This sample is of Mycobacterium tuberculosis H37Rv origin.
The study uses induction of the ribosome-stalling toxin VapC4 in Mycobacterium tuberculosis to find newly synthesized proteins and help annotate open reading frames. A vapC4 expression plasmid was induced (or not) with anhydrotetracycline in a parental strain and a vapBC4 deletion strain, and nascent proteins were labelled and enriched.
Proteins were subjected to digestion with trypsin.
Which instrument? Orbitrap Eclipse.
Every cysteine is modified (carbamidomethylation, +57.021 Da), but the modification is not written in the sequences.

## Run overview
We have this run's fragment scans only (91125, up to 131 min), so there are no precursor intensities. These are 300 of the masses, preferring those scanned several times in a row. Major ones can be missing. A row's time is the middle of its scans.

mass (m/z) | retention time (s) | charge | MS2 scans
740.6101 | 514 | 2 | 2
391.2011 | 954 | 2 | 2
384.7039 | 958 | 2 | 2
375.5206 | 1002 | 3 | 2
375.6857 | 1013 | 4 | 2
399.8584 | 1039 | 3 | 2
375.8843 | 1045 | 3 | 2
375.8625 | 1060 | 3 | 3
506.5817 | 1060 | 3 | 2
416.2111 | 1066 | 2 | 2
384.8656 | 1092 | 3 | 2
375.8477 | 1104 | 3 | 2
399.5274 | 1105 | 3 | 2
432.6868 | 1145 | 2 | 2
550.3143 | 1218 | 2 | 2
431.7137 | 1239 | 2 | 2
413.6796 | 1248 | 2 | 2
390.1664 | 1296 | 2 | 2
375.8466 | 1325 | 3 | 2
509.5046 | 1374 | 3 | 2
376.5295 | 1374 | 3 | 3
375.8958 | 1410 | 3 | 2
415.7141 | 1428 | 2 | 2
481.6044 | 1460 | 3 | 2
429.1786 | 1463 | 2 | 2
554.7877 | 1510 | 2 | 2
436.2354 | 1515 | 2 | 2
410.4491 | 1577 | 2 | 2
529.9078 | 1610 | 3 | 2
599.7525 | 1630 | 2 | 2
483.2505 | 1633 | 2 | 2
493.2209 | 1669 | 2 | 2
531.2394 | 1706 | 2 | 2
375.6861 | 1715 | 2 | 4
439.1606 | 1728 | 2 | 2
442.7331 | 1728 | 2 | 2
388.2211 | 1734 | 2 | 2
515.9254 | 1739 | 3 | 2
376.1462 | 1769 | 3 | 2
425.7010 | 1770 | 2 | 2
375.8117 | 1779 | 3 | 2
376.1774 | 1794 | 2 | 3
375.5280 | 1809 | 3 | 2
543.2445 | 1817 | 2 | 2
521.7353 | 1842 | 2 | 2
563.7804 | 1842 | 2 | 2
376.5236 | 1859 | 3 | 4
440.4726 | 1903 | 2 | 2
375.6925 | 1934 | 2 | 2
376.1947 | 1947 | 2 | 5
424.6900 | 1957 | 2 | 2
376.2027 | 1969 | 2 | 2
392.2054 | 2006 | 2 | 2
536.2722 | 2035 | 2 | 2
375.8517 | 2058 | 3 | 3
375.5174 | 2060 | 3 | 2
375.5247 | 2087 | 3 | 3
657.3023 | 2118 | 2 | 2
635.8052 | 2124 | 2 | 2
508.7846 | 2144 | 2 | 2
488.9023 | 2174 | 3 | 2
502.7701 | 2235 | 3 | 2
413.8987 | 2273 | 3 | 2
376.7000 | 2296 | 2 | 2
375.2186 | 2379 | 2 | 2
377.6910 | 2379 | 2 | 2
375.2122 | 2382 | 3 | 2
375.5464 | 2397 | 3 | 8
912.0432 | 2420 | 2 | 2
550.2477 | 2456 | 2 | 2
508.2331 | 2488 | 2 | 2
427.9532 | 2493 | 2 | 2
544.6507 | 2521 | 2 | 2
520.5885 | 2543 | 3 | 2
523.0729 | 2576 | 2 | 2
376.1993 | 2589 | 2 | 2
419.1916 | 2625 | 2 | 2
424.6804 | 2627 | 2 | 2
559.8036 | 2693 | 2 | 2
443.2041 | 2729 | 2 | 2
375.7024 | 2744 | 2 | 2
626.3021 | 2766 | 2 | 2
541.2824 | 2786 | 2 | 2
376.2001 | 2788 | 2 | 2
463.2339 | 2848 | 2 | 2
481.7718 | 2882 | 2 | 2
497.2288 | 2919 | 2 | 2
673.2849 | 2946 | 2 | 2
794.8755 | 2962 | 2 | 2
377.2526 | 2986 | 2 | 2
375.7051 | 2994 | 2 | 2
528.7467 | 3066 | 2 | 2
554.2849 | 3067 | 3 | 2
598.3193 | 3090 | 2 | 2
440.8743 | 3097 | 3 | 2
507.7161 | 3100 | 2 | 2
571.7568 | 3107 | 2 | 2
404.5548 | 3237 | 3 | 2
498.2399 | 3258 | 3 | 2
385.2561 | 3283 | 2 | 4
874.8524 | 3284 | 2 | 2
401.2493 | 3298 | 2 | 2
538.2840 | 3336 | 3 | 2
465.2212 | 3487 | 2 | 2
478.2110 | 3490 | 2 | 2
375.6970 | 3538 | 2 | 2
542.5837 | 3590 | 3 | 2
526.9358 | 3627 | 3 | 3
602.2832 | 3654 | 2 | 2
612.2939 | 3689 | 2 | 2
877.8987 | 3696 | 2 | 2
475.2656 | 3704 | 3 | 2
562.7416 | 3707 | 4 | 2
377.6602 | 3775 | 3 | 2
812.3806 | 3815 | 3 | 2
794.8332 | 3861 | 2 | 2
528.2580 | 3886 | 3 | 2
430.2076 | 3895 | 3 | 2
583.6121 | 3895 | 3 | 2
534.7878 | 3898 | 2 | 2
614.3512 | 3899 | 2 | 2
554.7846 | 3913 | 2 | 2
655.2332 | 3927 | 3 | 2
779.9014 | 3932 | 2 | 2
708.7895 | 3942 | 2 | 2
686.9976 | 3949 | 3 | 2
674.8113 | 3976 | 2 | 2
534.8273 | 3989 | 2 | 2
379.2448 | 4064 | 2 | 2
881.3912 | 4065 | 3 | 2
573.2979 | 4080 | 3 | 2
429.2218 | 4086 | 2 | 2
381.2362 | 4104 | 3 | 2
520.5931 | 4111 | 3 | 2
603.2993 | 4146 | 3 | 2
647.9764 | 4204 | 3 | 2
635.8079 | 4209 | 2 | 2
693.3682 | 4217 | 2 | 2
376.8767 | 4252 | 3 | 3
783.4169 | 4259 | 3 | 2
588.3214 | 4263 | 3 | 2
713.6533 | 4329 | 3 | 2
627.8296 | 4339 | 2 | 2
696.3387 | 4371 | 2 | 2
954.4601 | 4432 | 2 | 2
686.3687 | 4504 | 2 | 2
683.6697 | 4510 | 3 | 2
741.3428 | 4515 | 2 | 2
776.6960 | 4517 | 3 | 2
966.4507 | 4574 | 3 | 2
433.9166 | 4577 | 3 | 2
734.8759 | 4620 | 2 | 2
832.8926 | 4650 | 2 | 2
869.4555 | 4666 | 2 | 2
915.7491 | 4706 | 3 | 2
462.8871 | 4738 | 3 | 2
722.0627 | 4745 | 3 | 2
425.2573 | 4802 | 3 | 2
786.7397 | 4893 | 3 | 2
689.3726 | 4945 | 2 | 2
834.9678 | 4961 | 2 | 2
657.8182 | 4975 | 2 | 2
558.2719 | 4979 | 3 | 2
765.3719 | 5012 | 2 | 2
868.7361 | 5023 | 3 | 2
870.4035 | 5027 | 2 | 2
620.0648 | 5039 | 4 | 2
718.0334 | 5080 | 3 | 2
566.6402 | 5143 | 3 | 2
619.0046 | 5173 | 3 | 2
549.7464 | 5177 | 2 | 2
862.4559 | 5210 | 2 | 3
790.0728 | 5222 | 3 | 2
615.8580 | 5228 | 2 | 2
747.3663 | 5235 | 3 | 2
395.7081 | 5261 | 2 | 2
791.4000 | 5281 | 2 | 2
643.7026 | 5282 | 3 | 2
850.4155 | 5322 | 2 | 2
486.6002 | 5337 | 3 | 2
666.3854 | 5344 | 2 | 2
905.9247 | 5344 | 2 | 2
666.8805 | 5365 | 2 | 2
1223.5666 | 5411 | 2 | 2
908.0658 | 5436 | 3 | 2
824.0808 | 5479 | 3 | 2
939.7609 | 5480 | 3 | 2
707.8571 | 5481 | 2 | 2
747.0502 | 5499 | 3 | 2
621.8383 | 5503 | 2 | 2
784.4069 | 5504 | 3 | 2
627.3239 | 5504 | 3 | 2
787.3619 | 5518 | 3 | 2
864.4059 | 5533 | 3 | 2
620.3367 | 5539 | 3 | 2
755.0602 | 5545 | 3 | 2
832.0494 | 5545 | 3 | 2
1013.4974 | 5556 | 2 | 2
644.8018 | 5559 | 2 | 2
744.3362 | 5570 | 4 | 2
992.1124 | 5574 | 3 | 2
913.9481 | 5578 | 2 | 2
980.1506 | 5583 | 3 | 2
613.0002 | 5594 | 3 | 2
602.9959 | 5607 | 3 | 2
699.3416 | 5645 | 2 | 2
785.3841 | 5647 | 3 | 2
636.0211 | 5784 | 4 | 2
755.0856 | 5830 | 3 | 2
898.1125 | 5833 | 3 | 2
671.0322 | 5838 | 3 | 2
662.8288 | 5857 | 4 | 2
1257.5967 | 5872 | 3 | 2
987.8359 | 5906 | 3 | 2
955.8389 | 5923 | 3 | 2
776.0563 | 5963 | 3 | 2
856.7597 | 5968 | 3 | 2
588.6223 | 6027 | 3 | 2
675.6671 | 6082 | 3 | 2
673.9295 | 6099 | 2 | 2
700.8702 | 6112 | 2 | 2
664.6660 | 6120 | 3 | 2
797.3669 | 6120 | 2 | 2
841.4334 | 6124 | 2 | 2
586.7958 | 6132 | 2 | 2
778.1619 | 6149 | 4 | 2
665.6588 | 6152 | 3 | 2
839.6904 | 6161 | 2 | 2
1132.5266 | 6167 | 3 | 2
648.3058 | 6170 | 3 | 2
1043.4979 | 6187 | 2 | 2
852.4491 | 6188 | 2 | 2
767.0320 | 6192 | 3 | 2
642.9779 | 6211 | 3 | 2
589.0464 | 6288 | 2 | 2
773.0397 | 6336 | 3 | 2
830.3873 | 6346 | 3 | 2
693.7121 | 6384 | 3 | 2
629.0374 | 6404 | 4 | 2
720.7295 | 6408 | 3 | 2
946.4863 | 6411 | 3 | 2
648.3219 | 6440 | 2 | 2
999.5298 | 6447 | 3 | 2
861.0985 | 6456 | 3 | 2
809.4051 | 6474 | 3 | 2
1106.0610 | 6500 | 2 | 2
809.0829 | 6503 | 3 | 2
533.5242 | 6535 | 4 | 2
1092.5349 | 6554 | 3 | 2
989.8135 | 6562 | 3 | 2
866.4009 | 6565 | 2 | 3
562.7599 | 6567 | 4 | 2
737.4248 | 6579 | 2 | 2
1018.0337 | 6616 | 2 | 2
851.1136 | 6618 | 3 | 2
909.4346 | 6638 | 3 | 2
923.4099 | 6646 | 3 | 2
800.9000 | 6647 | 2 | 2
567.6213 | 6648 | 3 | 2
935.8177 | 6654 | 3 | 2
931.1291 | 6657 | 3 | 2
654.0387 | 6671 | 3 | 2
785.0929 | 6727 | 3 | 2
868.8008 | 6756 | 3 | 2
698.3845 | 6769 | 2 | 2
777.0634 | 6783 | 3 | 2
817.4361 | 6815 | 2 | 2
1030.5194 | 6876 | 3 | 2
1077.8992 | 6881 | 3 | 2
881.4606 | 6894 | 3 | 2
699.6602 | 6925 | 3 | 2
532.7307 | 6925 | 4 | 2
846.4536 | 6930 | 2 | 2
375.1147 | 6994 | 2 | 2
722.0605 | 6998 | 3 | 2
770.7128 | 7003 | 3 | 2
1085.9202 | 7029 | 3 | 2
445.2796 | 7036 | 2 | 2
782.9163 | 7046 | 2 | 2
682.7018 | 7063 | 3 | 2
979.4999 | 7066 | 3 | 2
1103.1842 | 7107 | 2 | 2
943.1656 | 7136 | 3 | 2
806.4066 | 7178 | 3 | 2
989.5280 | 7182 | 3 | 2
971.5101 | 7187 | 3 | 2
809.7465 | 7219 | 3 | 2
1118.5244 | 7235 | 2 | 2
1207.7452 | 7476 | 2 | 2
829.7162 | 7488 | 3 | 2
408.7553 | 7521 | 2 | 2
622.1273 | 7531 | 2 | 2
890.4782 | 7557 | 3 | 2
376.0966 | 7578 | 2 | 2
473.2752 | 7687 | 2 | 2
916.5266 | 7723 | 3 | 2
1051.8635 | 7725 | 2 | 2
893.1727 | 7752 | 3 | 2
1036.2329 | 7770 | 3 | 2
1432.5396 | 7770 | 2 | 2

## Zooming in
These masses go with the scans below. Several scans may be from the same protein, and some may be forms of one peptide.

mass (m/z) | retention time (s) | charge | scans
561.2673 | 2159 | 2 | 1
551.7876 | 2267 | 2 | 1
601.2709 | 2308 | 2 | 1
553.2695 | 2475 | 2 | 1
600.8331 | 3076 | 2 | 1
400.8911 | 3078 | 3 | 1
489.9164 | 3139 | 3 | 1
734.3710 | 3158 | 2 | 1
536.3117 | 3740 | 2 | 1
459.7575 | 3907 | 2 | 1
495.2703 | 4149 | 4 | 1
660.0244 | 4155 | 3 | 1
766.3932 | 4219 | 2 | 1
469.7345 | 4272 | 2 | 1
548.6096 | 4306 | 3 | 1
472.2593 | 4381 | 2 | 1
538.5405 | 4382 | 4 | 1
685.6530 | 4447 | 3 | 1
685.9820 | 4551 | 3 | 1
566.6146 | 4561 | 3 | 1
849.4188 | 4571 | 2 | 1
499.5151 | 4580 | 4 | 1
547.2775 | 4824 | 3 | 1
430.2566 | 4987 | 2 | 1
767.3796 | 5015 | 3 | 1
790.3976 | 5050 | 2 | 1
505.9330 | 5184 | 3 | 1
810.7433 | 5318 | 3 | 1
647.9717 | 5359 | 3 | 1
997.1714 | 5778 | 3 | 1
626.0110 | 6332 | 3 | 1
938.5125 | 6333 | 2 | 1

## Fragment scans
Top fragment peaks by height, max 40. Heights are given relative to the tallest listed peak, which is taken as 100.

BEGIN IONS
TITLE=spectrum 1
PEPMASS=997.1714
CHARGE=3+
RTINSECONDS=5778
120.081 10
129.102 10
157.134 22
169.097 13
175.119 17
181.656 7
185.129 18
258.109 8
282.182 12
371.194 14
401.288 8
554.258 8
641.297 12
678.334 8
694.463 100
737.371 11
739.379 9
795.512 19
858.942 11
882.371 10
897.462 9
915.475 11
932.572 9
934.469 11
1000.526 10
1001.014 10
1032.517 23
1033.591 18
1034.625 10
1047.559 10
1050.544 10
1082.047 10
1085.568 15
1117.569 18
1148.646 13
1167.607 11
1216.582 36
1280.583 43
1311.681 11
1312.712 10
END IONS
Explained peaks: 175.12 [y1 +R], 401.29 [y3 +LL], 694.46 [y6 +PPV], 795.51 [y7 +T], 932.57 [y8 +H], 1148.65 [y10 +DT], 858.94 [y15 2+], 915.48 [y16 2+ +I], 1032.52 [y18 2+ +SM(+15.99)], 1082.05 [y19 2+ +V], 1117.57 [y20 2+ +A], 185.13 [b2 +AL], 371.19 [b4 +AD], 1085.57 [y20-CH4SO 2+], 157.13 [a2], 258.11 [internal ADA]
Assignment: ALADANTVAVSM(+15.99)IGQGYYDTHTPPVLLR
Certainty: 99%

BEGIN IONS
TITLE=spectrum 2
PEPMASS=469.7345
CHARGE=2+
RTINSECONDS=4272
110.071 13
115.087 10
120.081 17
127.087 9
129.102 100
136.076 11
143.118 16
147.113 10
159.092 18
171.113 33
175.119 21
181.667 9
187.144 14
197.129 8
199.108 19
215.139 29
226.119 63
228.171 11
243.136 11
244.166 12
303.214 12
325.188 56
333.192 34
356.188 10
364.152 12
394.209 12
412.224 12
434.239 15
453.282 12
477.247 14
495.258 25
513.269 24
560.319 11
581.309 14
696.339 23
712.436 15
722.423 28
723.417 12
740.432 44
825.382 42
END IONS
Explained peaks: 147.11 [y1 +K], 333.19 [y2 +W], 434.24 [y3 +T], 581.31 [y4 +F], 696.34 [y5 +D], 825.38 [y6 +E], 243.14 [b2 +IE], 129.10 [y1-H2O], 215.14 [a2], 364.15 [internal DFT], 120.08 [Imm-F], 159.09 [Imm-W]
Assignment: IEDFTWK
Certainty: 99%

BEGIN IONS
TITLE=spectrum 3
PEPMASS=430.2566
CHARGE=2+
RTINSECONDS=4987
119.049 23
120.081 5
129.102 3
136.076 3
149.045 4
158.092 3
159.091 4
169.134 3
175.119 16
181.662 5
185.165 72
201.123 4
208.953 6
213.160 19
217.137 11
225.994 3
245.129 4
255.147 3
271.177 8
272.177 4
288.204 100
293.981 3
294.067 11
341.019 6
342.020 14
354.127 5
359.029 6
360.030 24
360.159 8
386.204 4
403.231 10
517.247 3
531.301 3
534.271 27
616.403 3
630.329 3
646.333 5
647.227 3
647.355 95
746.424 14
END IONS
Explained peaks: 175.12 [y1 +R], 288.20 [y2 +L], 403.23 [y3 +D], 534.27 [y4 +M], 647.36 [y5 +I], 746.42 [y6 +V], 213.16 [b2 +LV], 158.09 [y1-NH3], 271.18 [y2-NH3], 386.20 [y3-NH3], 517.25 [y4-NH3], 630.33 [y5-NH3], 185.17 [a2], 360.16 [internal IMD]
Assignment: LVIMDLR
Certainty: 99%

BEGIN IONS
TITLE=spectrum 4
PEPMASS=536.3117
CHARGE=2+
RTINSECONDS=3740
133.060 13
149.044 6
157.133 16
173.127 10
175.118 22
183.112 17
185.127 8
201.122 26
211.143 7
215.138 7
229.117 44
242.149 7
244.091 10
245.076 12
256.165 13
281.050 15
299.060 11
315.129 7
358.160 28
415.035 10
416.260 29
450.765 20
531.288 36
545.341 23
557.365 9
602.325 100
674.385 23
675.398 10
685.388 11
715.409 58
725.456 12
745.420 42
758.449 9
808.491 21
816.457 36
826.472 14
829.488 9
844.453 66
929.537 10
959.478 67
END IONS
Explained peaks: 175.12 [y1 +R], 545.34 [y5], 674.39 [y6 +E], 745.42 [y7 +A], 816.46 [y8 +A], 929.54 [y9 +L], 256.17 [b3 +AAL]
Assignment: AALAAEGITVR
Certainty: 99%
Apparently also in the isolation window: LDELADQLR, 2+, precursor 536.79. Ions: 229.12 [b2], 358.16 [b3], 416.26 [y3], 531.29 [y4], 602.33 [y5], 715.41 [y6], 844.45 [y7], 959.48 [y8]

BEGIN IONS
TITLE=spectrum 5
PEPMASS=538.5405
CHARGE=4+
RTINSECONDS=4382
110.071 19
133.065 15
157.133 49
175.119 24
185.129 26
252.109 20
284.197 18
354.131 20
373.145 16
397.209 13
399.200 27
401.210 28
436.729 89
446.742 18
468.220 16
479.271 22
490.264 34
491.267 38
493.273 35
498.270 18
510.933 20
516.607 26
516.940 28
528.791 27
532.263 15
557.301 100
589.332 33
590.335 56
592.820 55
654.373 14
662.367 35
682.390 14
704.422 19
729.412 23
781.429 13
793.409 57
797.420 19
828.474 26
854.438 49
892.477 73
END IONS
Explained peaks: 399.20 [y3 +HDK], 498.27 [y4 +V], 682.39 [y6 +AL], 797.42 [y7 +D], 854.44 [y8 +G], 401.21 [b7 2+], 436.73 [b8 2+ +A], 493.27 [b9 2+ +I], 528.79 [b10 2+ +A], 557.30 [b11 2+ +G], 592.82 [b12 2+ +A], 110.07 [Imm-H]
Assignment: RVHAHAEAIAGALGDALVHDK
Certainty: 99%
Apparently also in the isolation window: AIVMQM(+15.99)LVR, 2+, precursor 538.80. Ions: 175.12 [y1], 185.13 [b2], 284.20 [b3], 662.37 [y5], 793.41 [y6], 892.48 [y7]

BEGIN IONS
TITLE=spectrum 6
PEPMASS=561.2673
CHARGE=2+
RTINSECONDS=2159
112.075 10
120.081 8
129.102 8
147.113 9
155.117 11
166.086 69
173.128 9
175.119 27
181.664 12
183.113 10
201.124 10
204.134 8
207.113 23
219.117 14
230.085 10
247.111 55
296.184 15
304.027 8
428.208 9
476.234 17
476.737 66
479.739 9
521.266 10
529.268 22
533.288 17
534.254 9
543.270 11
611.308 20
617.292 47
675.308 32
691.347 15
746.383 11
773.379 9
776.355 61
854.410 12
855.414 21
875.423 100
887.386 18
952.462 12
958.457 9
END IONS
Explained peaks: 175.12 [y1 +R], 675.31 [y6], 776.36 [y7 +T], 875.42 [y8 +V], 247.11 [b2 +VM(+15.99)], 958.46 [y9-CH4SO], 183.11 [b2-CH4SO], 219.12 [a2], 529.27 [p-CH4SO 2+]
Assignment: VM(+15.99)VTDGVNDR
Certainty: 90%

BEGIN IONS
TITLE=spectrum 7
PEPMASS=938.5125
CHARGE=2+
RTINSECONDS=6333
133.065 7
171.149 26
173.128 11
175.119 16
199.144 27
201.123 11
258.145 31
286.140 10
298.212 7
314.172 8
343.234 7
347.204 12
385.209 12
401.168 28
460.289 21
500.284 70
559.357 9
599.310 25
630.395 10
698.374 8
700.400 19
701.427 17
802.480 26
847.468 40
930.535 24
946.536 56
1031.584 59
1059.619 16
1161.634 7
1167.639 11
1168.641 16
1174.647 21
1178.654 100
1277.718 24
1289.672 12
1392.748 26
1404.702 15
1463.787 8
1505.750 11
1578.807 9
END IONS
Explained peaks: 175.12 [y1 +R], 347.20 [y3 +AT], 460.29 [y4 +L], 559.36 [y5 +V], 630.40 [y6 +A], 701.43 [y7 +A], 802.48 [y8 +T], 930.54 [y9 +Q], 1031.58 [y10 +T], 1178.65 [y11 +F], 1277.72 [y12 +V], 1392.75 [y13 +D], 1463.79 [y14 +A], 1578.81 [y15 +D], 199.14 [b2 +VV], 298.21 [b3 +V], 599.31 [b6 +DAD], 698.37 [b7 +V], 1161.63 [y11-NH3], 171.15 [a2], 286.14 [internal VDA], 314.17 [internal VVD], 385.21 [internal VVDA], 401.17 [internal VDAD]
Assignment: VVVDADVFTQTAAVLATR
Certainty: 99%

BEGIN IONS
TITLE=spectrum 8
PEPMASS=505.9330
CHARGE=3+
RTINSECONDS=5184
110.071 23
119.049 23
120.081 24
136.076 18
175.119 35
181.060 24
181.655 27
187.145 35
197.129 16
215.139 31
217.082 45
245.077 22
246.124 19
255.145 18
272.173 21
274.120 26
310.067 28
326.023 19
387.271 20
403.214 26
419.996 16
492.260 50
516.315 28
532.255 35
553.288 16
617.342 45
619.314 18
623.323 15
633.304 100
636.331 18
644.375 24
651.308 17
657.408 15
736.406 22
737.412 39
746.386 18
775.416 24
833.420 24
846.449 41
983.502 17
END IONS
Explained peaks: 175.12 [y1 +R], 272.17 [y2 +P], 403.21 [y3 +M], 532.26 [y4 +E], 633.30 [y5 +T], 746.39 [y6 +L], 833.42 [y7 +S], 255.15 [y2-NH3], 215.14 [a2]
Assignment: ELIGAAGASLTEMPR
Certainty: 99%

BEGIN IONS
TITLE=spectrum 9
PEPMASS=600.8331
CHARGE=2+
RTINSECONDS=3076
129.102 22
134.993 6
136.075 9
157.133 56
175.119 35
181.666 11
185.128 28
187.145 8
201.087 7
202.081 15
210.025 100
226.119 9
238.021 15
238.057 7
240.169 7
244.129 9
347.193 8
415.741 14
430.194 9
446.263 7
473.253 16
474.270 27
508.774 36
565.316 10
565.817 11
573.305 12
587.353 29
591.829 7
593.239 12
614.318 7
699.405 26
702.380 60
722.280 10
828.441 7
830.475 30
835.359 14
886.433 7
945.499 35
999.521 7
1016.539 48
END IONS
Explained peaks: 175.12 [y1 +R], 474.27 [y4 +ALD], 587.35 [y5 +I], 702.38 [y6 +D], 830.48 [y7 +K], 415.74 [y7 2+], 945.50 [y8 +D], 473.25 [y8 2+], 1016.54 [y9 +A], 508.77 [y9 2+], 565.32 [y10 2+ +L], 185.13 [b2 +AL], 614.32 [b6], 999.52 [y9-NH3], 157.13 [a2], 591.83 [p-H2O 2+], 244.13 [internal DK], 430.19 [internal ADKD], 565.82 [y10 2+ M+1]
Assignment: ALADKDIALDR
Certainty: 99%

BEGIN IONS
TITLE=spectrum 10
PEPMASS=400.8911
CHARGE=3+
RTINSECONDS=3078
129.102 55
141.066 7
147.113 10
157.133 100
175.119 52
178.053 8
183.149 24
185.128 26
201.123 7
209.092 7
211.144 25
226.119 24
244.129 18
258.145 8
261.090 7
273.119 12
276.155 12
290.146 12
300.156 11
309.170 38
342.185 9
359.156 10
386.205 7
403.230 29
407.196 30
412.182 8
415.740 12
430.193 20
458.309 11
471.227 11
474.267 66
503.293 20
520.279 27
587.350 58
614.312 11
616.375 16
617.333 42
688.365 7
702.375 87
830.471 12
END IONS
The same neutral mass as scan 9, at another charge and at about the same time. Shared peaks include scan 9's b2, b6, y1, y4, y5, y6, y7 and y7 2+.
Explained peaks: 175.12 [y1 +R], 290.15 [y2 +D], 403.23 [y3 +L], 474.27 [y4 +A], 587.35 [y5 +I], 702.38 [y6 +D], 830.47 [y7 +K], 415.74 [y7 2+], 185.13 [b2 +AL], 614.31 [b6], 273.12 [y2-NH3], 386.21 [y3-NH3], 157.13 [a2], 244.13 [internal DK], 300.16 [internal LAD], 359.16 [internal DKD], 430.19 [internal ADKD]
Assignment: ALADKDIALDR
Certainty: 99%
Apparently also in the isolation window: LAPLMEK, 2+, precursor 401.23. Ions: 147.11 [y1], 276.16 [y2], 407.20 [y3], 520.28 [y4], 617.33 [y5], 688.37 [y6]

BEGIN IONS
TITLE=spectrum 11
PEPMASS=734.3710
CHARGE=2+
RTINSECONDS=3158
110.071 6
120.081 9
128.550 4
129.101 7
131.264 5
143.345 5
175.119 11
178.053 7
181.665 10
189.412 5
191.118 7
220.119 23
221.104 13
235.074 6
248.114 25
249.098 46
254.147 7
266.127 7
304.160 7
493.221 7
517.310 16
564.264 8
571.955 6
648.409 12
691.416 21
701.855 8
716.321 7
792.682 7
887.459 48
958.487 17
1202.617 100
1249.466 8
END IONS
Explained peaks: 175.12 [y1 +R], 517.31 [y5], 887.46 [y9], 958.49 [y10 +A], 1202.62 [y12 +PF], 266.13 [b2 +QH], 248.11 [b2-H2O], 249.10 [b2-NH3], 493.22 [b4-NH3], 564.26 [b5-NH3], 110.07 [Imm-H], 120.08 [Imm-F]
Assignment: QHPFAPASDTAGLR
Certainty: 90%

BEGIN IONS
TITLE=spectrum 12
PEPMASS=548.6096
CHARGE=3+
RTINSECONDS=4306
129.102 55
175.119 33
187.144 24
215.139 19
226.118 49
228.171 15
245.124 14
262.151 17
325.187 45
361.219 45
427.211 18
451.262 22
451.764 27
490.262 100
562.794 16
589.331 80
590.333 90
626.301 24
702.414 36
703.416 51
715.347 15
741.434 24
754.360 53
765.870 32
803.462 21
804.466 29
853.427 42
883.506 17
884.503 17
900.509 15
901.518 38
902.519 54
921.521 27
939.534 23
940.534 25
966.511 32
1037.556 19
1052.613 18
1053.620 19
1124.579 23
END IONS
Explained peaks: 175.12 [y1 +R], 626.30 [y5], 754.36 [y6 +Q], 853.43 [y7 +V], 966.51 [y8 +L], 1037.56 [y9 +A], 1124.58 [y10 +S], 562.79 [y10 2+], 715.35 [y12 2+ +DW(+3.99)], 765.87 [y13 2+ +T], 215.14 [b2 +IT], 187.14 [a2]
Assignment: ITDW(+3.99)SALVQQAHDR
Certainty: 90%

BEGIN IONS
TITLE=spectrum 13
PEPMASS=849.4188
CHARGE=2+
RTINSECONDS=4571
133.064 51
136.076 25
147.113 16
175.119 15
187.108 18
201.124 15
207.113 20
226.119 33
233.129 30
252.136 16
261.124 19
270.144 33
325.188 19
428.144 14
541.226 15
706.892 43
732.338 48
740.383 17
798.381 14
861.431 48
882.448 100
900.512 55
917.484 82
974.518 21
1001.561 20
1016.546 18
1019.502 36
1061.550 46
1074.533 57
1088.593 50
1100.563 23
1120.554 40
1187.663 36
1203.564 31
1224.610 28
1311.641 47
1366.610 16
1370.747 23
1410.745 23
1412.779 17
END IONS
Explained peaks: 175.12 [y1 +R], 882.45 [y7], 1019.50 [y8 +H], 1120.55 [y9 +T], 798.38 [b7-H2O], 136.08 [Imm-Y]
Assignment: TSEFLTHPAFTQYR
Certainty: 90%

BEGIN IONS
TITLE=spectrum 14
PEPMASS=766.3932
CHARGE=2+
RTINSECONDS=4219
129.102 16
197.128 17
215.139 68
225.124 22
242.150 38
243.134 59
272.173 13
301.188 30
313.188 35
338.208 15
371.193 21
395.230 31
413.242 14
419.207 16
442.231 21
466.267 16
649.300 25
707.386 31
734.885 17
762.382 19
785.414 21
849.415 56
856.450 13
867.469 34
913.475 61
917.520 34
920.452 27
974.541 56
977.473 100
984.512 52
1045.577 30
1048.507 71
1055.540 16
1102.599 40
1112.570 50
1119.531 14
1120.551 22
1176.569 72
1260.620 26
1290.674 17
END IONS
Compared with scan 8, the neutral mass is about 15.99 Da heavier. Recurring here: that scan's y2. Moved by the same mass: scan 8's y3 to 419.21, y5 to 649.30, y6 to 762.38, y7 to 849.42.
Explained peaks: 272.17 [y2 +PR], 419.21 [y3 +M(+15.99)], 649.30 [y5 +TE], 762.38 [y6 +L], 849.42 [y7 +S], 920.45 [y8 +A], 977.47 [y9 +G], 1048.51 [y10 +A], 1176.57 [y12 +GA], 243.13 [b2 +EL], 413.24 [b4 +IG], 1260.62 [b13], 785.41 [y7-CH4SO], 856.45 [y8-CH4SO], 913.48 [y9-CH4SO], 984.51 [y10-CH4SO], 1112.57 [y12-CH4SO], 225.12 [b2-H2O], 338.21 [b3-H2O], 395.23 [b4-H2O], 466.27 [b5-H2O], 215.14 [a2], 242.15 [internal IGA], 313.19 [internal IGAA]
Assignment: ELIGAAGASLTEM(+15.99)PR
Certainty: 99%

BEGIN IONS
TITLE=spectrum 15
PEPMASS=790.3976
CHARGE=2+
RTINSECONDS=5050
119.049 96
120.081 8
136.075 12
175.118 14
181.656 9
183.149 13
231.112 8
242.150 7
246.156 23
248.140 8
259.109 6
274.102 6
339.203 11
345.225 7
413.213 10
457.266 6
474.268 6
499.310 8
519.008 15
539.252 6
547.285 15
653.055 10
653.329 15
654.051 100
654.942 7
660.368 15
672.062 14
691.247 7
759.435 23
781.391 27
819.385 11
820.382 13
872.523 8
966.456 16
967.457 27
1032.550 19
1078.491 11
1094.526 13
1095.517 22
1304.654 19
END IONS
Explained peaks: 175.12 [y1 +R], 246.16 [y2 +A], 547.29 [y5 +SVD], 660.37 [y6 +L], 759.44 [y7 +V], 872.52 [y8 +I], 1032.55 [y9 +C], 1304.65 [y12 +GSQ], 259.11 [b2-NH3], 691.25 [b6-NH3], 248.14 [a2], 781.39 [p-H2O 2+], 120.08 [Imm-F]
Assignment: QFGSQCIVLSVDAR
Certainty: 99%
Apparently also in the isolation window: TGDPLQFTEDEGIR, 2+, precursor 789.38. Ions: 274.10 [b3], 345.23 [y3], 474.27 [y4], 819.39 [y7], 966.46 [y8]

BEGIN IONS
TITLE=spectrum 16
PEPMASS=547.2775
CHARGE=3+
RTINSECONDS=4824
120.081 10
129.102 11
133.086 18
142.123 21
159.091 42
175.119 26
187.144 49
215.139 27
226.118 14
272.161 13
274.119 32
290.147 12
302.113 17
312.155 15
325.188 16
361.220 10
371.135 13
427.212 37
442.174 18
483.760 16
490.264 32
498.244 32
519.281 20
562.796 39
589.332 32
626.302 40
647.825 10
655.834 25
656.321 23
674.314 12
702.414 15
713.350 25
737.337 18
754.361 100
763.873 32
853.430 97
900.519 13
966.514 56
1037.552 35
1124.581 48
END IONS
Against scan 12, the neutral mass is about 4.00 Da lighter. Recurring here: scan 12's y1, y5, y6, y7, y8, y9, y10 and y10 2+. Moved by the same mass, divided by the ion's charge: scan 12's y12 2+ to 713.35, y13 2+ to 763.87.
Explained peaks: 175.12 [y1 +R], 290.15 [y2 +D], 498.24 [y4 +AH], 626.30 [y5 +Q], 754.36 [y6 +Q], 853.43 [y7 +V], 966.51 [y8 +L], 483.76 [y8 2+], 1037.55 [y9 +A], 519.28 [y9 2+], 1124.58 [y10 +S], 562.80 [y10 2+], 655.83 [y11 2+ +W], 713.35 [y12 2+ +D], 763.87 [y13 2+ +T], 215.14 [b2 +IT], 674.31 [b6], 737.34 [y6-NH3], 312.16 [b3-H2O], 187.14 [a2], 272.16 [internal SAL], 274.12 [internal WS], 302.11 [internal DW], 159.09 [Imm-W]
Assignment: ITDWSALVQQAHDR
Certainty: 99%
Apparently also in the isolation window: KVPQVSTPTLVEVSR, 3+, precursor 547.32. Ions: 361.22 [y3], 490.26 [y4], 589.33 [y5], 702.41 [y6], 900.52 [y8]

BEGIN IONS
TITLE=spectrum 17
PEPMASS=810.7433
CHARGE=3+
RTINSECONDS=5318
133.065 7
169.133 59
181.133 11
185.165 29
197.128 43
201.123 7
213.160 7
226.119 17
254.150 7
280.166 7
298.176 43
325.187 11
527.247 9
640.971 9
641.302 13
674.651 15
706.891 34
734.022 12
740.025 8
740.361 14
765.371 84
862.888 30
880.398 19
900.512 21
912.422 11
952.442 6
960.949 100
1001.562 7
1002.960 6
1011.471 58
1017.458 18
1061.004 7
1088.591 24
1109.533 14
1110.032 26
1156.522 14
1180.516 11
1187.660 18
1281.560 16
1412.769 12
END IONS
Explained peaks: 765.37 [y6], 880.40 [y7 +D], 1017.46 [y8 +H], 1180.52 [y9 +Y], 1281.56 [y10 +T], 862.89 [y14 2+], 912.42 [y15 2+ +V], 960.95 [y16 2+ +P], 1011.47 [y17 2+ +T], 1061.00 [y18 2+ +V], 1109.53 [y19 2+ +P], 740.03 [y19 3+], 213.16 [b2 +LV], 952.44 [y16-NH3 2+], 1002.96 [y17-NH3 2+], 185.17 [a2], 169.13 [internal VP-CO], 197.13 [internal VP], 201.12 [internal VT], 280.17 [internal PVT-H2O], 298.18 [internal PVT], 527.25 [internal PVSQD], 740.36 [y19 3+ M+1], 1110.03 [y19 2+ M+1]
Assignment: LVPVTPVSQDITYHDPCYLGR
Certainty: 99%

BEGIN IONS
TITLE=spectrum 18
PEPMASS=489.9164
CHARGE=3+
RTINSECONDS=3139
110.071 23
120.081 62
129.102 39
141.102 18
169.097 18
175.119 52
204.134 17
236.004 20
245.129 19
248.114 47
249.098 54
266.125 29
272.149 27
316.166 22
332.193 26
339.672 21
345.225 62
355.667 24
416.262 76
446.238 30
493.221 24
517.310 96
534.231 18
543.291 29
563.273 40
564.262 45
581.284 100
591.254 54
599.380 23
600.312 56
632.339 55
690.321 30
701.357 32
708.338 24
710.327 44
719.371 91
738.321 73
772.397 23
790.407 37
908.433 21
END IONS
The same neutral mass as scan 11, at another charge and at about the same time. The peaks in common include that scan's b2, y1 and y5.
Explained peaks: 175.12 [y1 +R], 345.23 [y3 +GL], 416.26 [y4 +A], 517.31 [y5 +T], 632.34 [y6 +D], 719.37 [y7 +S], 790.41 [y8 +A], 266.13 [b2 +QH], 581.28 [b5 +PFA], 339.67 [b6 2+ +P], 701.36 [y7-H2O], 772.40 [y8-H2O], 248.11 [b2-H2O], 249.10 [b2-NH3], 493.22 [b4-NH3], 563.27 [b5-H2O], 564.26 [b5-NH3], 141.10 [internal AP-CO], 169.10 [internal AP], 245.13 [internal PF], 316.17 [internal PFA], 110.07 [Imm-H], 120.08 [Imm-F]
Assignment: QHPFAPASDTAGLR
Certainty: 99%
Apparently also in the isolation window: EGEVHGFLGPNGAGK, 3+, precursor 490.24. Ions: 204.13 [y2], 332.19 [y4], 446.24 [y5], 543.29 [y6], 600.31 [y7]

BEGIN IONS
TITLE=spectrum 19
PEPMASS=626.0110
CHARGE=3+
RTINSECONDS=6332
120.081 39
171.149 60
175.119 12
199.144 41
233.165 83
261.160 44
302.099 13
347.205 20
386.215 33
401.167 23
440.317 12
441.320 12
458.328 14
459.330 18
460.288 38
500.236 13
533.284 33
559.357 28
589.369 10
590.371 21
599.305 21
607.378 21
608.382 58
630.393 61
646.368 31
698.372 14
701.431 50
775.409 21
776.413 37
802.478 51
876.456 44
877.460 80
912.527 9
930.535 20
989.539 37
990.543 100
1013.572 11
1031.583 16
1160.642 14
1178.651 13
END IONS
The same neutral mass as scan 7, in a different charge state and at about the same time. Recurring here: scan 7's y4, y5, y6, y7, y8, y9, y10 and y11.
Explained peaks: 175.12 [y1 +R], 347.21 [y3 +AT], 460.29 [y4 +L], 559.36 [y5 +V], 630.39 [y6 +A], 701.43 [y7 +A], 802.48 [y8 +T], 930.54 [y9 +Q], 1031.58 [y10 +T], 1178.65 [y11 +F], 199.14 [b2 +VV], 599.31 [b6], 698.37 [b7 +V], 912.53 [y9-H2O], 1013.57 [y10-H2O], 1160.64 [y11-H2O], 171.15 [a2], 302.10 [internal DAD], 401.17 [internal VDAD], 120.08 [Imm-F]
Assignment: VVVDADVFTQTAAVLATR
Certainty: 99%

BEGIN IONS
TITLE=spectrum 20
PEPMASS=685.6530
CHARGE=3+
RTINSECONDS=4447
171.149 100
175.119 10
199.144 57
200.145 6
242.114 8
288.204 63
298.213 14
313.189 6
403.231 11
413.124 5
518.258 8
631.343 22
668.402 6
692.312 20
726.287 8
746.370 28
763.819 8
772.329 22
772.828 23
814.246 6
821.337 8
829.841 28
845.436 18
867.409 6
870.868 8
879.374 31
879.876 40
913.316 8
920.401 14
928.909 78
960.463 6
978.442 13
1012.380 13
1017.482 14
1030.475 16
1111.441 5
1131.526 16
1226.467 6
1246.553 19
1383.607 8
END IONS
Explained peaks: 175.12 [y1 +R], 288.20 [y2 +L], 403.23 [y3 +D], 518.26 [y4 +D], 631.34 [y5 +L], 746.37 [y6 +D], 845.44 [y7 +V], 960.46 [y8 +D], 1017.48 [y9 +G], 1131.53 [y10 +N], 1246.55 [y11 +D], 1383.61 [y12 +H], 692.31 [y12 2+], 772.33 [y13 2+ +C], 829.84 [y14 2+ +D], 879.37 [y15 2+ +V], 928.91 [y16 2+ +V], 978.44 [y17 2+ +V], 199.14 [b2 +VV], 298.21 [b3 +V], 763.82 [y13-NH3 2+], 870.87 [y15-NH3 2+], 920.40 [y16-NH3 2+], 171.15 [a2], 413.12 [internal DCH], 772.83 [y13 2+ M+1], 879.88 [y15 2+ M+1]
Assignment: VVVVDCHDNGDVDLDDLR
Certainty: 99%

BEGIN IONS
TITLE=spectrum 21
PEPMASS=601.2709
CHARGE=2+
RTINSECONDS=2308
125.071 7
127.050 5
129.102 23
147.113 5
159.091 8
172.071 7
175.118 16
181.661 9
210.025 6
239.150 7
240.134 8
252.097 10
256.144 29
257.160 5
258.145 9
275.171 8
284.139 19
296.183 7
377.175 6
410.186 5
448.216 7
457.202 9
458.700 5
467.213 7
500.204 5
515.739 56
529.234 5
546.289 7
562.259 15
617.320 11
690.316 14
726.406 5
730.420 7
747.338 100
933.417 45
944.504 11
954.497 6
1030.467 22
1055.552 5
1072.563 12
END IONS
Explained peaks: 175.12 [y1 +R], 377.18 [y3 +SD], 448.22 [y4 +A], 562.26 [y5 +N], 690.32 [y6 +Q], 747.34 [y7 +G], 933.42 [y8 +W], 467.21 [y8 2+], 1030.47 [y9 +P], 515.74 [y9 2+], 172.07 [b2 +GN], 458.70 [y8-NH3 2+], 252.10 [b3-NH3], 256.14 [internal PW-CO], 284.14 [internal PW], 159.09 [Imm-W]
Assignment: GNPWGQNASDR
Certainty: 99%

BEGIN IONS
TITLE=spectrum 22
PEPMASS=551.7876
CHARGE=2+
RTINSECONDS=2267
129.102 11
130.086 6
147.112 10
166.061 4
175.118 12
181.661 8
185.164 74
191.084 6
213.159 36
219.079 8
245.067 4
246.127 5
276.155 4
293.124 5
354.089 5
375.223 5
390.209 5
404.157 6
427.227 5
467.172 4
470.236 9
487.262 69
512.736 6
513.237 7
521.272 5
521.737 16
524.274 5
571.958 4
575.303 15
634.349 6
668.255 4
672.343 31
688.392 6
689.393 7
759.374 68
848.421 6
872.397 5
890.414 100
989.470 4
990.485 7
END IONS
Explained peaks: 175.12 [y1 +R], 390.21 [y4 +ASG], 487.26 [y5 +P], 672.34 [y7 +GQ], 759.37 [y8 +S], 890.41 [y9 +M], 213.16 [b2 +LV], 872.40 [y9-H2O], 185.16 [a2], 191.08 [internal MS-CO], 219.08 [internal MS], 404.16 [internal MSGQ]
Assignment: LVMSGQPASGR
Certainty: 99%

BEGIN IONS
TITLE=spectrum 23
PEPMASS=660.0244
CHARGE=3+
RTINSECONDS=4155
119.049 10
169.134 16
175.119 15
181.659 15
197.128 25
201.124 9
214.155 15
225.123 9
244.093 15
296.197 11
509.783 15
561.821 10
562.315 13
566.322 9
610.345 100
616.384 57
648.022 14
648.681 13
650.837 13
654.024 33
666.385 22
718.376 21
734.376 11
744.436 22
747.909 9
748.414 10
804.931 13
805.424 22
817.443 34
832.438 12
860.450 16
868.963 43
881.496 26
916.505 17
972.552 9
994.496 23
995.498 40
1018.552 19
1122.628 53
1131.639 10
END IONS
Explained peaks: 175.12 [y1 +R], 744.44 [y6], 881.50 [y7 +H], 1018.55 [y8 +H], 509.78 [y8 2+], 1131.64 [y9 +L], 566.32 [y9 2+], 666.39 [y11 2+ +TV], 747.91 [y12 2+ +Y], 804.93 [y13 2+ +N], 868.96 [y15 2+ +GA], 860.45 [y15-NH3 2+], 916.51 [y16-H2O 2+], 225.12 [b2-NH3], 214.16 [a2], 654.02 [p-H2O 3+], 748.41 [y12 2+ M+1]
Assignment: QLGANYTVLHHTQLLNR
Certainty: 99%

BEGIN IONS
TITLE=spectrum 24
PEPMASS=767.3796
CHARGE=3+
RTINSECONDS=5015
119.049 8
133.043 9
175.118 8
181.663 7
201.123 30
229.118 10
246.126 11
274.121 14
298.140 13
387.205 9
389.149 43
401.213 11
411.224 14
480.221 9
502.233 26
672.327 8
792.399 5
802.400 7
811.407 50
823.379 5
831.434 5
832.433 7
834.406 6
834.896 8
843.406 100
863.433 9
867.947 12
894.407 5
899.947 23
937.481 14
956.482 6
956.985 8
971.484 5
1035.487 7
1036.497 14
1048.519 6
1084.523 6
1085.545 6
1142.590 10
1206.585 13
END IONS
Explained peaks: 175.12 [y1 +R], 792.40 [y8], 863.43 [y9 +A], 1048.52 [y11 +NA], 1206.59 [y13 +GT], 672.33 [y14 2+ +H], 843.41 [y18 2+], 899.95 [y19 2+ +I], 956.48 [y20 2+ +L], 1036.50 [y21 2+ +C], 229.12 [b2 +DI], 389.15 [b3 +C], 502.23 [b4 +L], 1142.59 [y13-CH4SO], 811.41 [y18-CH4SO 2+], 834.41 [y18-H2O 2+], 834.90 [y18-NH3 2+], 867.95 [y19-CH4SO 2+], 1084.52 [y22-NH3 2+], 201.12 [a2], 246.13 [internal IC-CO], 274.12 [internal IC], 387.21 [internal ICL], 480.22 [internal PSSAH], 133.04 [Imm-C(cam)], 956.99 [y20 2+ M+1]
Assignment: DICLIPSSAHGTNAASAALAGM(+15.99)R
Certainty: 90%

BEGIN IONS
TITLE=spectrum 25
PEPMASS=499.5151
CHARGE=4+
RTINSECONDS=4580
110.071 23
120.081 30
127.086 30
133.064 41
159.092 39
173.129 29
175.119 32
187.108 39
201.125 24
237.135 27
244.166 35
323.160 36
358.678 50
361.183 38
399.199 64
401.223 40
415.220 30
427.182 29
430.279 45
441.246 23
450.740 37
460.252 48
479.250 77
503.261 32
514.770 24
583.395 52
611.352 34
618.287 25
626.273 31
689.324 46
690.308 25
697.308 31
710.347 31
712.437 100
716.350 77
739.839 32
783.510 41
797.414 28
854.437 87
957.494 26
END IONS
Against scan 5, this peptide measures about 156.10 Da lighter. Recurring here: that scan's y3, y7 and y8. Shifted by that mass, divided by the ion's charge: scan 5's b7 2+ to 323.16 (b6 2+ here), b8 2+ to 358.68 (b7 2+ here), b9 2+ to 415.22 (b8 2+ here), b10 2+ to 450.74 (b9 2+ here), b11 2+ to 479.25 (b10 2+ here).
Explained peaks: 399.20 [y3 +HDK], 611.35 [y5 +LV], 797.41 [y7 +DA], 854.44 [y8 +G], 237.14 [b2 +VH], 323.16 [b6 2+], 716.35 [b7 +A], 358.68 [b7 2+], 415.22 [b8 2+ +I], 450.74 [b9 2+ +A], 957.49 [b10 +G], 479.25 [b10 2+], 514.77 [b11 2+ +A], 110.07 [Imm-H]
Assignment: VHAHAEAIAGALGDALVHDK
Certainty: 99%

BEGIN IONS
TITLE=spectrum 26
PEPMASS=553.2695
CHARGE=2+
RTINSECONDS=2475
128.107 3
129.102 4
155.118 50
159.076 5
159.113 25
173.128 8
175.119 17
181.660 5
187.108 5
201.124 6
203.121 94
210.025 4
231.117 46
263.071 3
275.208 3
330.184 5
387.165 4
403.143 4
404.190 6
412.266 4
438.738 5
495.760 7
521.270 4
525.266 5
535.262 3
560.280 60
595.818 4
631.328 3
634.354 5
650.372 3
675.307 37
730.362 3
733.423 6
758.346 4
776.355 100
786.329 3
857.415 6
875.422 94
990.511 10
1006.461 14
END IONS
Compared with scan 6, the neutral mass is about 16.00 Da lighter. Shared peaks include that scan's y1, y6, y7 and y8. Shifted by that mass: that scan's b2 to 231.12.
Explained peaks: 175.12 [y1 +R], 404.19 [y3 +ND], 560.28 [y5 +GV], 675.31 [y6 +D], 776.36 [y7 +T], 875.42 [y8 +V], 1006.46 [y9 +M], 231.12 [b2 +VM], 330.18 [b3 +V], 387.17 [y3-NH3], 758.35 [y7-H2O], 857.42 [y8-H2O], 203.12 [a2], 173.13 [internal VT-CO], 201.12 [internal VT]
Assignment: VMVTDGVNDR
Certainty: 99%

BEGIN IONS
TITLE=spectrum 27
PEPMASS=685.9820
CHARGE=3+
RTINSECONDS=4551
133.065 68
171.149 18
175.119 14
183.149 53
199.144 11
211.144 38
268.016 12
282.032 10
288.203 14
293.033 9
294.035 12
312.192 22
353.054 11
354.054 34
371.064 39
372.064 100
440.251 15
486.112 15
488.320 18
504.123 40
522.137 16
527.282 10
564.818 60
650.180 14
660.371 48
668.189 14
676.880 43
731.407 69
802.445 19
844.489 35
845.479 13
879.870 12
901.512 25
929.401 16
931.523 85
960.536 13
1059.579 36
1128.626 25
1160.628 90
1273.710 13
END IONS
Explained peaks: 175.12 [y1 +R], 288.20 [y2 +L], 879.87 [y15 2+], 929.40 [y16 2+ +V], 199.14 [b2 +VV], 171.15 [a2]
Assignment: VVVVDCHDN(+0.98)GDVDLDDLR
Certainty: 30%

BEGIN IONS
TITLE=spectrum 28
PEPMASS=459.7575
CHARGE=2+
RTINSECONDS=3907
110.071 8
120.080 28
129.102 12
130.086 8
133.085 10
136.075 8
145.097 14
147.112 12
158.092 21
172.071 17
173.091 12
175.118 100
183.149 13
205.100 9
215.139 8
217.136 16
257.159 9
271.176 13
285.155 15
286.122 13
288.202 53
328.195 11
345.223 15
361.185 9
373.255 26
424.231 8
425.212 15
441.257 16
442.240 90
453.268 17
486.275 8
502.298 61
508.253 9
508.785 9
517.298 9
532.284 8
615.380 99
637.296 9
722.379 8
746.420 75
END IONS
Explained peaks: 175.12 [y1 +R], 373.26 [y3 +VV], 502.30 [y4 +E], 615.38 [y5 +L], 746.42 [y6 +M], 173.09 [b2 +AT], 158.09 [y1-NH3], 257.16 [y2-NH3], 286.12 [b3-H2O], 145.10 [a2]
Assignment: ATMLEVVR
Certainty: 99%

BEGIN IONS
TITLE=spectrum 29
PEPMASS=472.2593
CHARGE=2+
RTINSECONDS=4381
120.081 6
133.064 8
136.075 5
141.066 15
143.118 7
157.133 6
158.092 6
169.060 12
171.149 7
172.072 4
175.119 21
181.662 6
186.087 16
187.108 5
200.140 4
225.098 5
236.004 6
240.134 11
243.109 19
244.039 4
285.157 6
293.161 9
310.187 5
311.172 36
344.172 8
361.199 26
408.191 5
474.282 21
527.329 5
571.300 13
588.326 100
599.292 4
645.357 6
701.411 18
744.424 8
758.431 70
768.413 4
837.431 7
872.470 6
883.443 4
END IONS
Explained peaks: 175.12 [y1 +R], 361.20 [y2 +W], 474.28 [y3 +L], 588.33 [y4 +N], 701.41 [y5 +I], 758.43 [y6 +G], 872.47 [y7 +N], 186.09 [b2 +AN], 243.11 [b3 +G], 344.17 [y2-NH3], 571.30 [y4-NH3], 169.06 [b2-NH3], 225.10 [b3-H2O], 158.09 [a2], 172.07 [internal NG], 285.16 [internal NGI]
Assignment: ANGINLWR
Certainty: 99%

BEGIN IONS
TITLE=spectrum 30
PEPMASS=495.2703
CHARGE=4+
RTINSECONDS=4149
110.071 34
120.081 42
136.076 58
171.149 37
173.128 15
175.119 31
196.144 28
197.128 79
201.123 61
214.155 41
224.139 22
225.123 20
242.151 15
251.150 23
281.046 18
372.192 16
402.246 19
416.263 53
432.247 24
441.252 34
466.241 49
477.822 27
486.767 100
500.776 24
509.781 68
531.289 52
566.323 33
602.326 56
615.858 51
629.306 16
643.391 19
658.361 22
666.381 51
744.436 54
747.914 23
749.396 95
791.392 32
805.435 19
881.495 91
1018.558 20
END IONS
Same neutral mass as scan 23, in a different charge state and at about the same time. Shared peaks include scan 23's y1, y6, y7, y8, y8 2+, y9 2+, y11 2+ and y12 2+.
Explained peaks: 175.12 [y1 +R], 402.25 [y3 +LN], 643.39 [y5 +QL], 744.44 [y6 +T], 881.50 [y7 +H], 441.25 [y7 2+], 1018.56 [y8 +H], 509.78 [y8 2+], 566.32 [y9 2+ +L], 615.86 [y10 2+ +V], 666.38 [y11 2+ +T], 747.91 [y12 2+ +Y], 242.15 [b2 +QL], 432.25 [y7-H2O 2+], 500.78 [y8-H2O 2+], 224.14 [b2-H2O], 225.12 [b2-NH3], 466.24 [b5-H2O], 629.31 [b6-H2O], 214.16 [a2], 173.13 [internal TV-CO], 201.12 [internal TV], 251.15 [internal LH], 110.07 [Imm-H], 136.08 [Imm-Y]
Assignment: QLGANYTVLHHTQLLNR
Certainty: 99%

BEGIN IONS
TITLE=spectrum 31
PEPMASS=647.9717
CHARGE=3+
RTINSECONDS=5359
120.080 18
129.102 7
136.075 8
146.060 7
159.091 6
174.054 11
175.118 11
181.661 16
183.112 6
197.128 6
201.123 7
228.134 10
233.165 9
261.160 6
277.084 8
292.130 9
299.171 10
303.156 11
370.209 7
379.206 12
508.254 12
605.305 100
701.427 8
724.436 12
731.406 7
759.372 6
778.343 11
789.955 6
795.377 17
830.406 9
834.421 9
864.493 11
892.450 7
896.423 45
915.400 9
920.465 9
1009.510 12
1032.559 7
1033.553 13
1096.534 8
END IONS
Explained peaks: 175.12 [y1 +R], 379.21 [y3 +FG], 508.25 [y4 +E], 605.31 [y5 +P], 303.16 [y5 2+], 795.38 [y6 +W(+3.99)], 896.42 [y7 +T], 1009.51 [y8 +I], 1096.53 [y9 +S], 228.13 [b2 +LN], 299.17 [b3 +A], 370.21 [b4 +A], 778.34 [y6-NH3], 915.40 [b9-H2O], 183.11 [internal SI-H2O], 201.12 [internal SI], 277.08 [internal EM(+15.99)], 292.13 [internal TW(+3.99)], 120.08 [Imm-F], 159.09 [Imm-W]
Assignment: LNAAAEM(+15.99)ESITW(+3.99)PEFGR
Certainty: 90%

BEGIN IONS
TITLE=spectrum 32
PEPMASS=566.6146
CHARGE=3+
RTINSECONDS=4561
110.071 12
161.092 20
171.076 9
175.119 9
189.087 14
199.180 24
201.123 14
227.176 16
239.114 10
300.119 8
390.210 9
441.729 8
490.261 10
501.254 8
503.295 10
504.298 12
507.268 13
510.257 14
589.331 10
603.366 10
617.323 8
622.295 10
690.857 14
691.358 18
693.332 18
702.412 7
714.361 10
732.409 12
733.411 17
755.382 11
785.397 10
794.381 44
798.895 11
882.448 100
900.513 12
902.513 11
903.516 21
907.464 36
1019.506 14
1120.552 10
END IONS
The same neutral mass as scan 13, at another charge and at about the same time. Shared peaks include that scan's y1, y7, y8 and y9.
Explained peaks: 175.12 [y1 +R], 714.36 [y5], 785.40 [y6 +A], 882.45 [y7 +P], 441.73 [y7 2+], 1019.51 [y8 +H], 510.26 [y8 2+], 1120.55 [y9 +T], 617.32 [y10 2+ +L], 690.86 [y11 2+ +F], 755.38 [y12 2+ +E], 798.90 [y13 2+ +S], 189.09 [b2 +TS], 501.25 [y8-H2O 2+], 171.08 [b2-H2O], 300.12 [b3-H2O], 161.09 [a2], 239.11 [internal TH], 110.07 [Imm-H], 691.36 [y11 2+ M+1]
Assignment: TSEFLTHPAFTQYR
Certainty: 99%
Apparently also in the isolation window: LLITADGQFR, 2+, precursor 567.32. Ions: 227.18 [b2], 507.27 [y4], 622.30 [y5], 693.33 [y6], 794.38 [y7], 907.46 [y8]

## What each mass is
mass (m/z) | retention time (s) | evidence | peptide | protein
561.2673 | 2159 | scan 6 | VM(+15.99)VTDGVNDR | Probable iron-sulfur-binding reductase (O33268)
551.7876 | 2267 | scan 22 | LVMSGQPASGR | Probable iron-sulfur-binding reductase (O33268)
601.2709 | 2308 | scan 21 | GNPWGQNASDR | Probable iron-sulfur-binding reductase (O33268)
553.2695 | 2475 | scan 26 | VMVTDGVNDR | Probable iron-sulfur-binding reductase (O33268)
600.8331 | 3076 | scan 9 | ALADKDIALDR | gcvP
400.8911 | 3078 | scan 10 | ALADKDIALDR | gcvP
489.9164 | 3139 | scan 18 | QHPFAPASDTAGLR | gcvP
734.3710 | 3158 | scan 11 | QHPFAPASDTAGLR | gcvP
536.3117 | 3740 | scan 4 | AALAAEGITVR | hisF
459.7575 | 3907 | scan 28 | ATMLEVVR | hisF
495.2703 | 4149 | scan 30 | QLGANYTVLHHTQLLNR | Probable iron-sulfur-binding reductase (O33268)
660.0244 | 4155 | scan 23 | QLGANYTVLHHTQLLNR | Probable iron-sulfur-binding reductase (O33268)
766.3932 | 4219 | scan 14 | ELIGAAGASLTEM(+15.99)PR | Probable iron-sulfur-binding reductase (O33268)
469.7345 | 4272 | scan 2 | IEDFTWK | Probable iron-sulfur-binding reductase (O33268)
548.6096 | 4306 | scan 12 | ITDW(+3.99)SALVQQAHDR | gcvP
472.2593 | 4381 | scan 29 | ANGINLWR | gcvP
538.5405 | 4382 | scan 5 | RVHAHAEAIAGALGDALVHDK | gcvP
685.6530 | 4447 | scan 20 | VVVVDCHDNGDVDLDDLR | gcvP
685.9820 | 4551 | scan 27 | VVVVDCHDN(+0.98)GDVDLDDLR (only a guess) | gcvP, if the peptide is right
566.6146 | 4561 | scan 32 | TSEFLTHPAFTQYR | gcvP
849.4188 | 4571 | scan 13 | TSEFLTHPAFTQYR | gcvP
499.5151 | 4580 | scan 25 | VHAHAEAIAGALGDALVHDK | gcvP
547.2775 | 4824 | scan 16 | ITDWSALVQQAHDR | gcvP
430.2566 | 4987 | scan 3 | LVIMDLR | Probable iron-sulfur-binding reductase (O33268)
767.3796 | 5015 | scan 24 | DICLIPSSAHGTNAASAALAGM(+15.99)R | gcvP
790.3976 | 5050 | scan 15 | QFGSQCIVLSVDAR | hisF
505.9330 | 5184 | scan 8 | ELIGAAGASLTEMPR | Probable iron-sulfur-binding reductase (O33268)
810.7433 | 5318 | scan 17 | LVPVTPVSQDITYHDPCYLGR | Probable iron-sulfur-binding reductase (O33268)
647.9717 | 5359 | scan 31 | LNAAAEM(+15.99)ESITW(+3.99)PEFGR | gcvP
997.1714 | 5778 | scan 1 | ALADANTVAVSM(+15.99)IGQGYYDTHTPPVLLR | gcvP
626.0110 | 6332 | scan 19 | VVVDADVFTQTAAVLATR | gcvP
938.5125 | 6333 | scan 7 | VVVDADVFTQTAAVLATR | gcvP

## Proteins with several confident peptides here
- Scans 1, 5, 7, 9, 10, 11, 12, 13, 16, 18, 19, 20, 24, 25, 29, 31 and 32: 12 peptides of Probable glycine dehydrogenase (decarboxylating) (gcvP, P9WN53). These scans cover residues 74-101, 173-190, 226-239, 363-383, 405-412, 454-467, 478-488, 500-530 and 580-620 of its 941 residues. Scan 27 may belong here too.
- Scans 2, 3, 6, 8, 14, 17, 21, 22, 23, 26 and 30: 8 peptides of Probable iron-sulfur-binding reductase (Rv0338c, O33268). These scans cover residues 33-43, 281-287, 318-324, 441-451, 574-590, 597-617, 627-641 and 691-700 of its 882 residues.
- Scans 4, 15 and 28: 3 peptides of Imidazole glycerol phosphate synthase subunit HisF (hisF, P9WMM3). These scans cover residues 71-78, 130-143 and 257-267 of its 267 residues.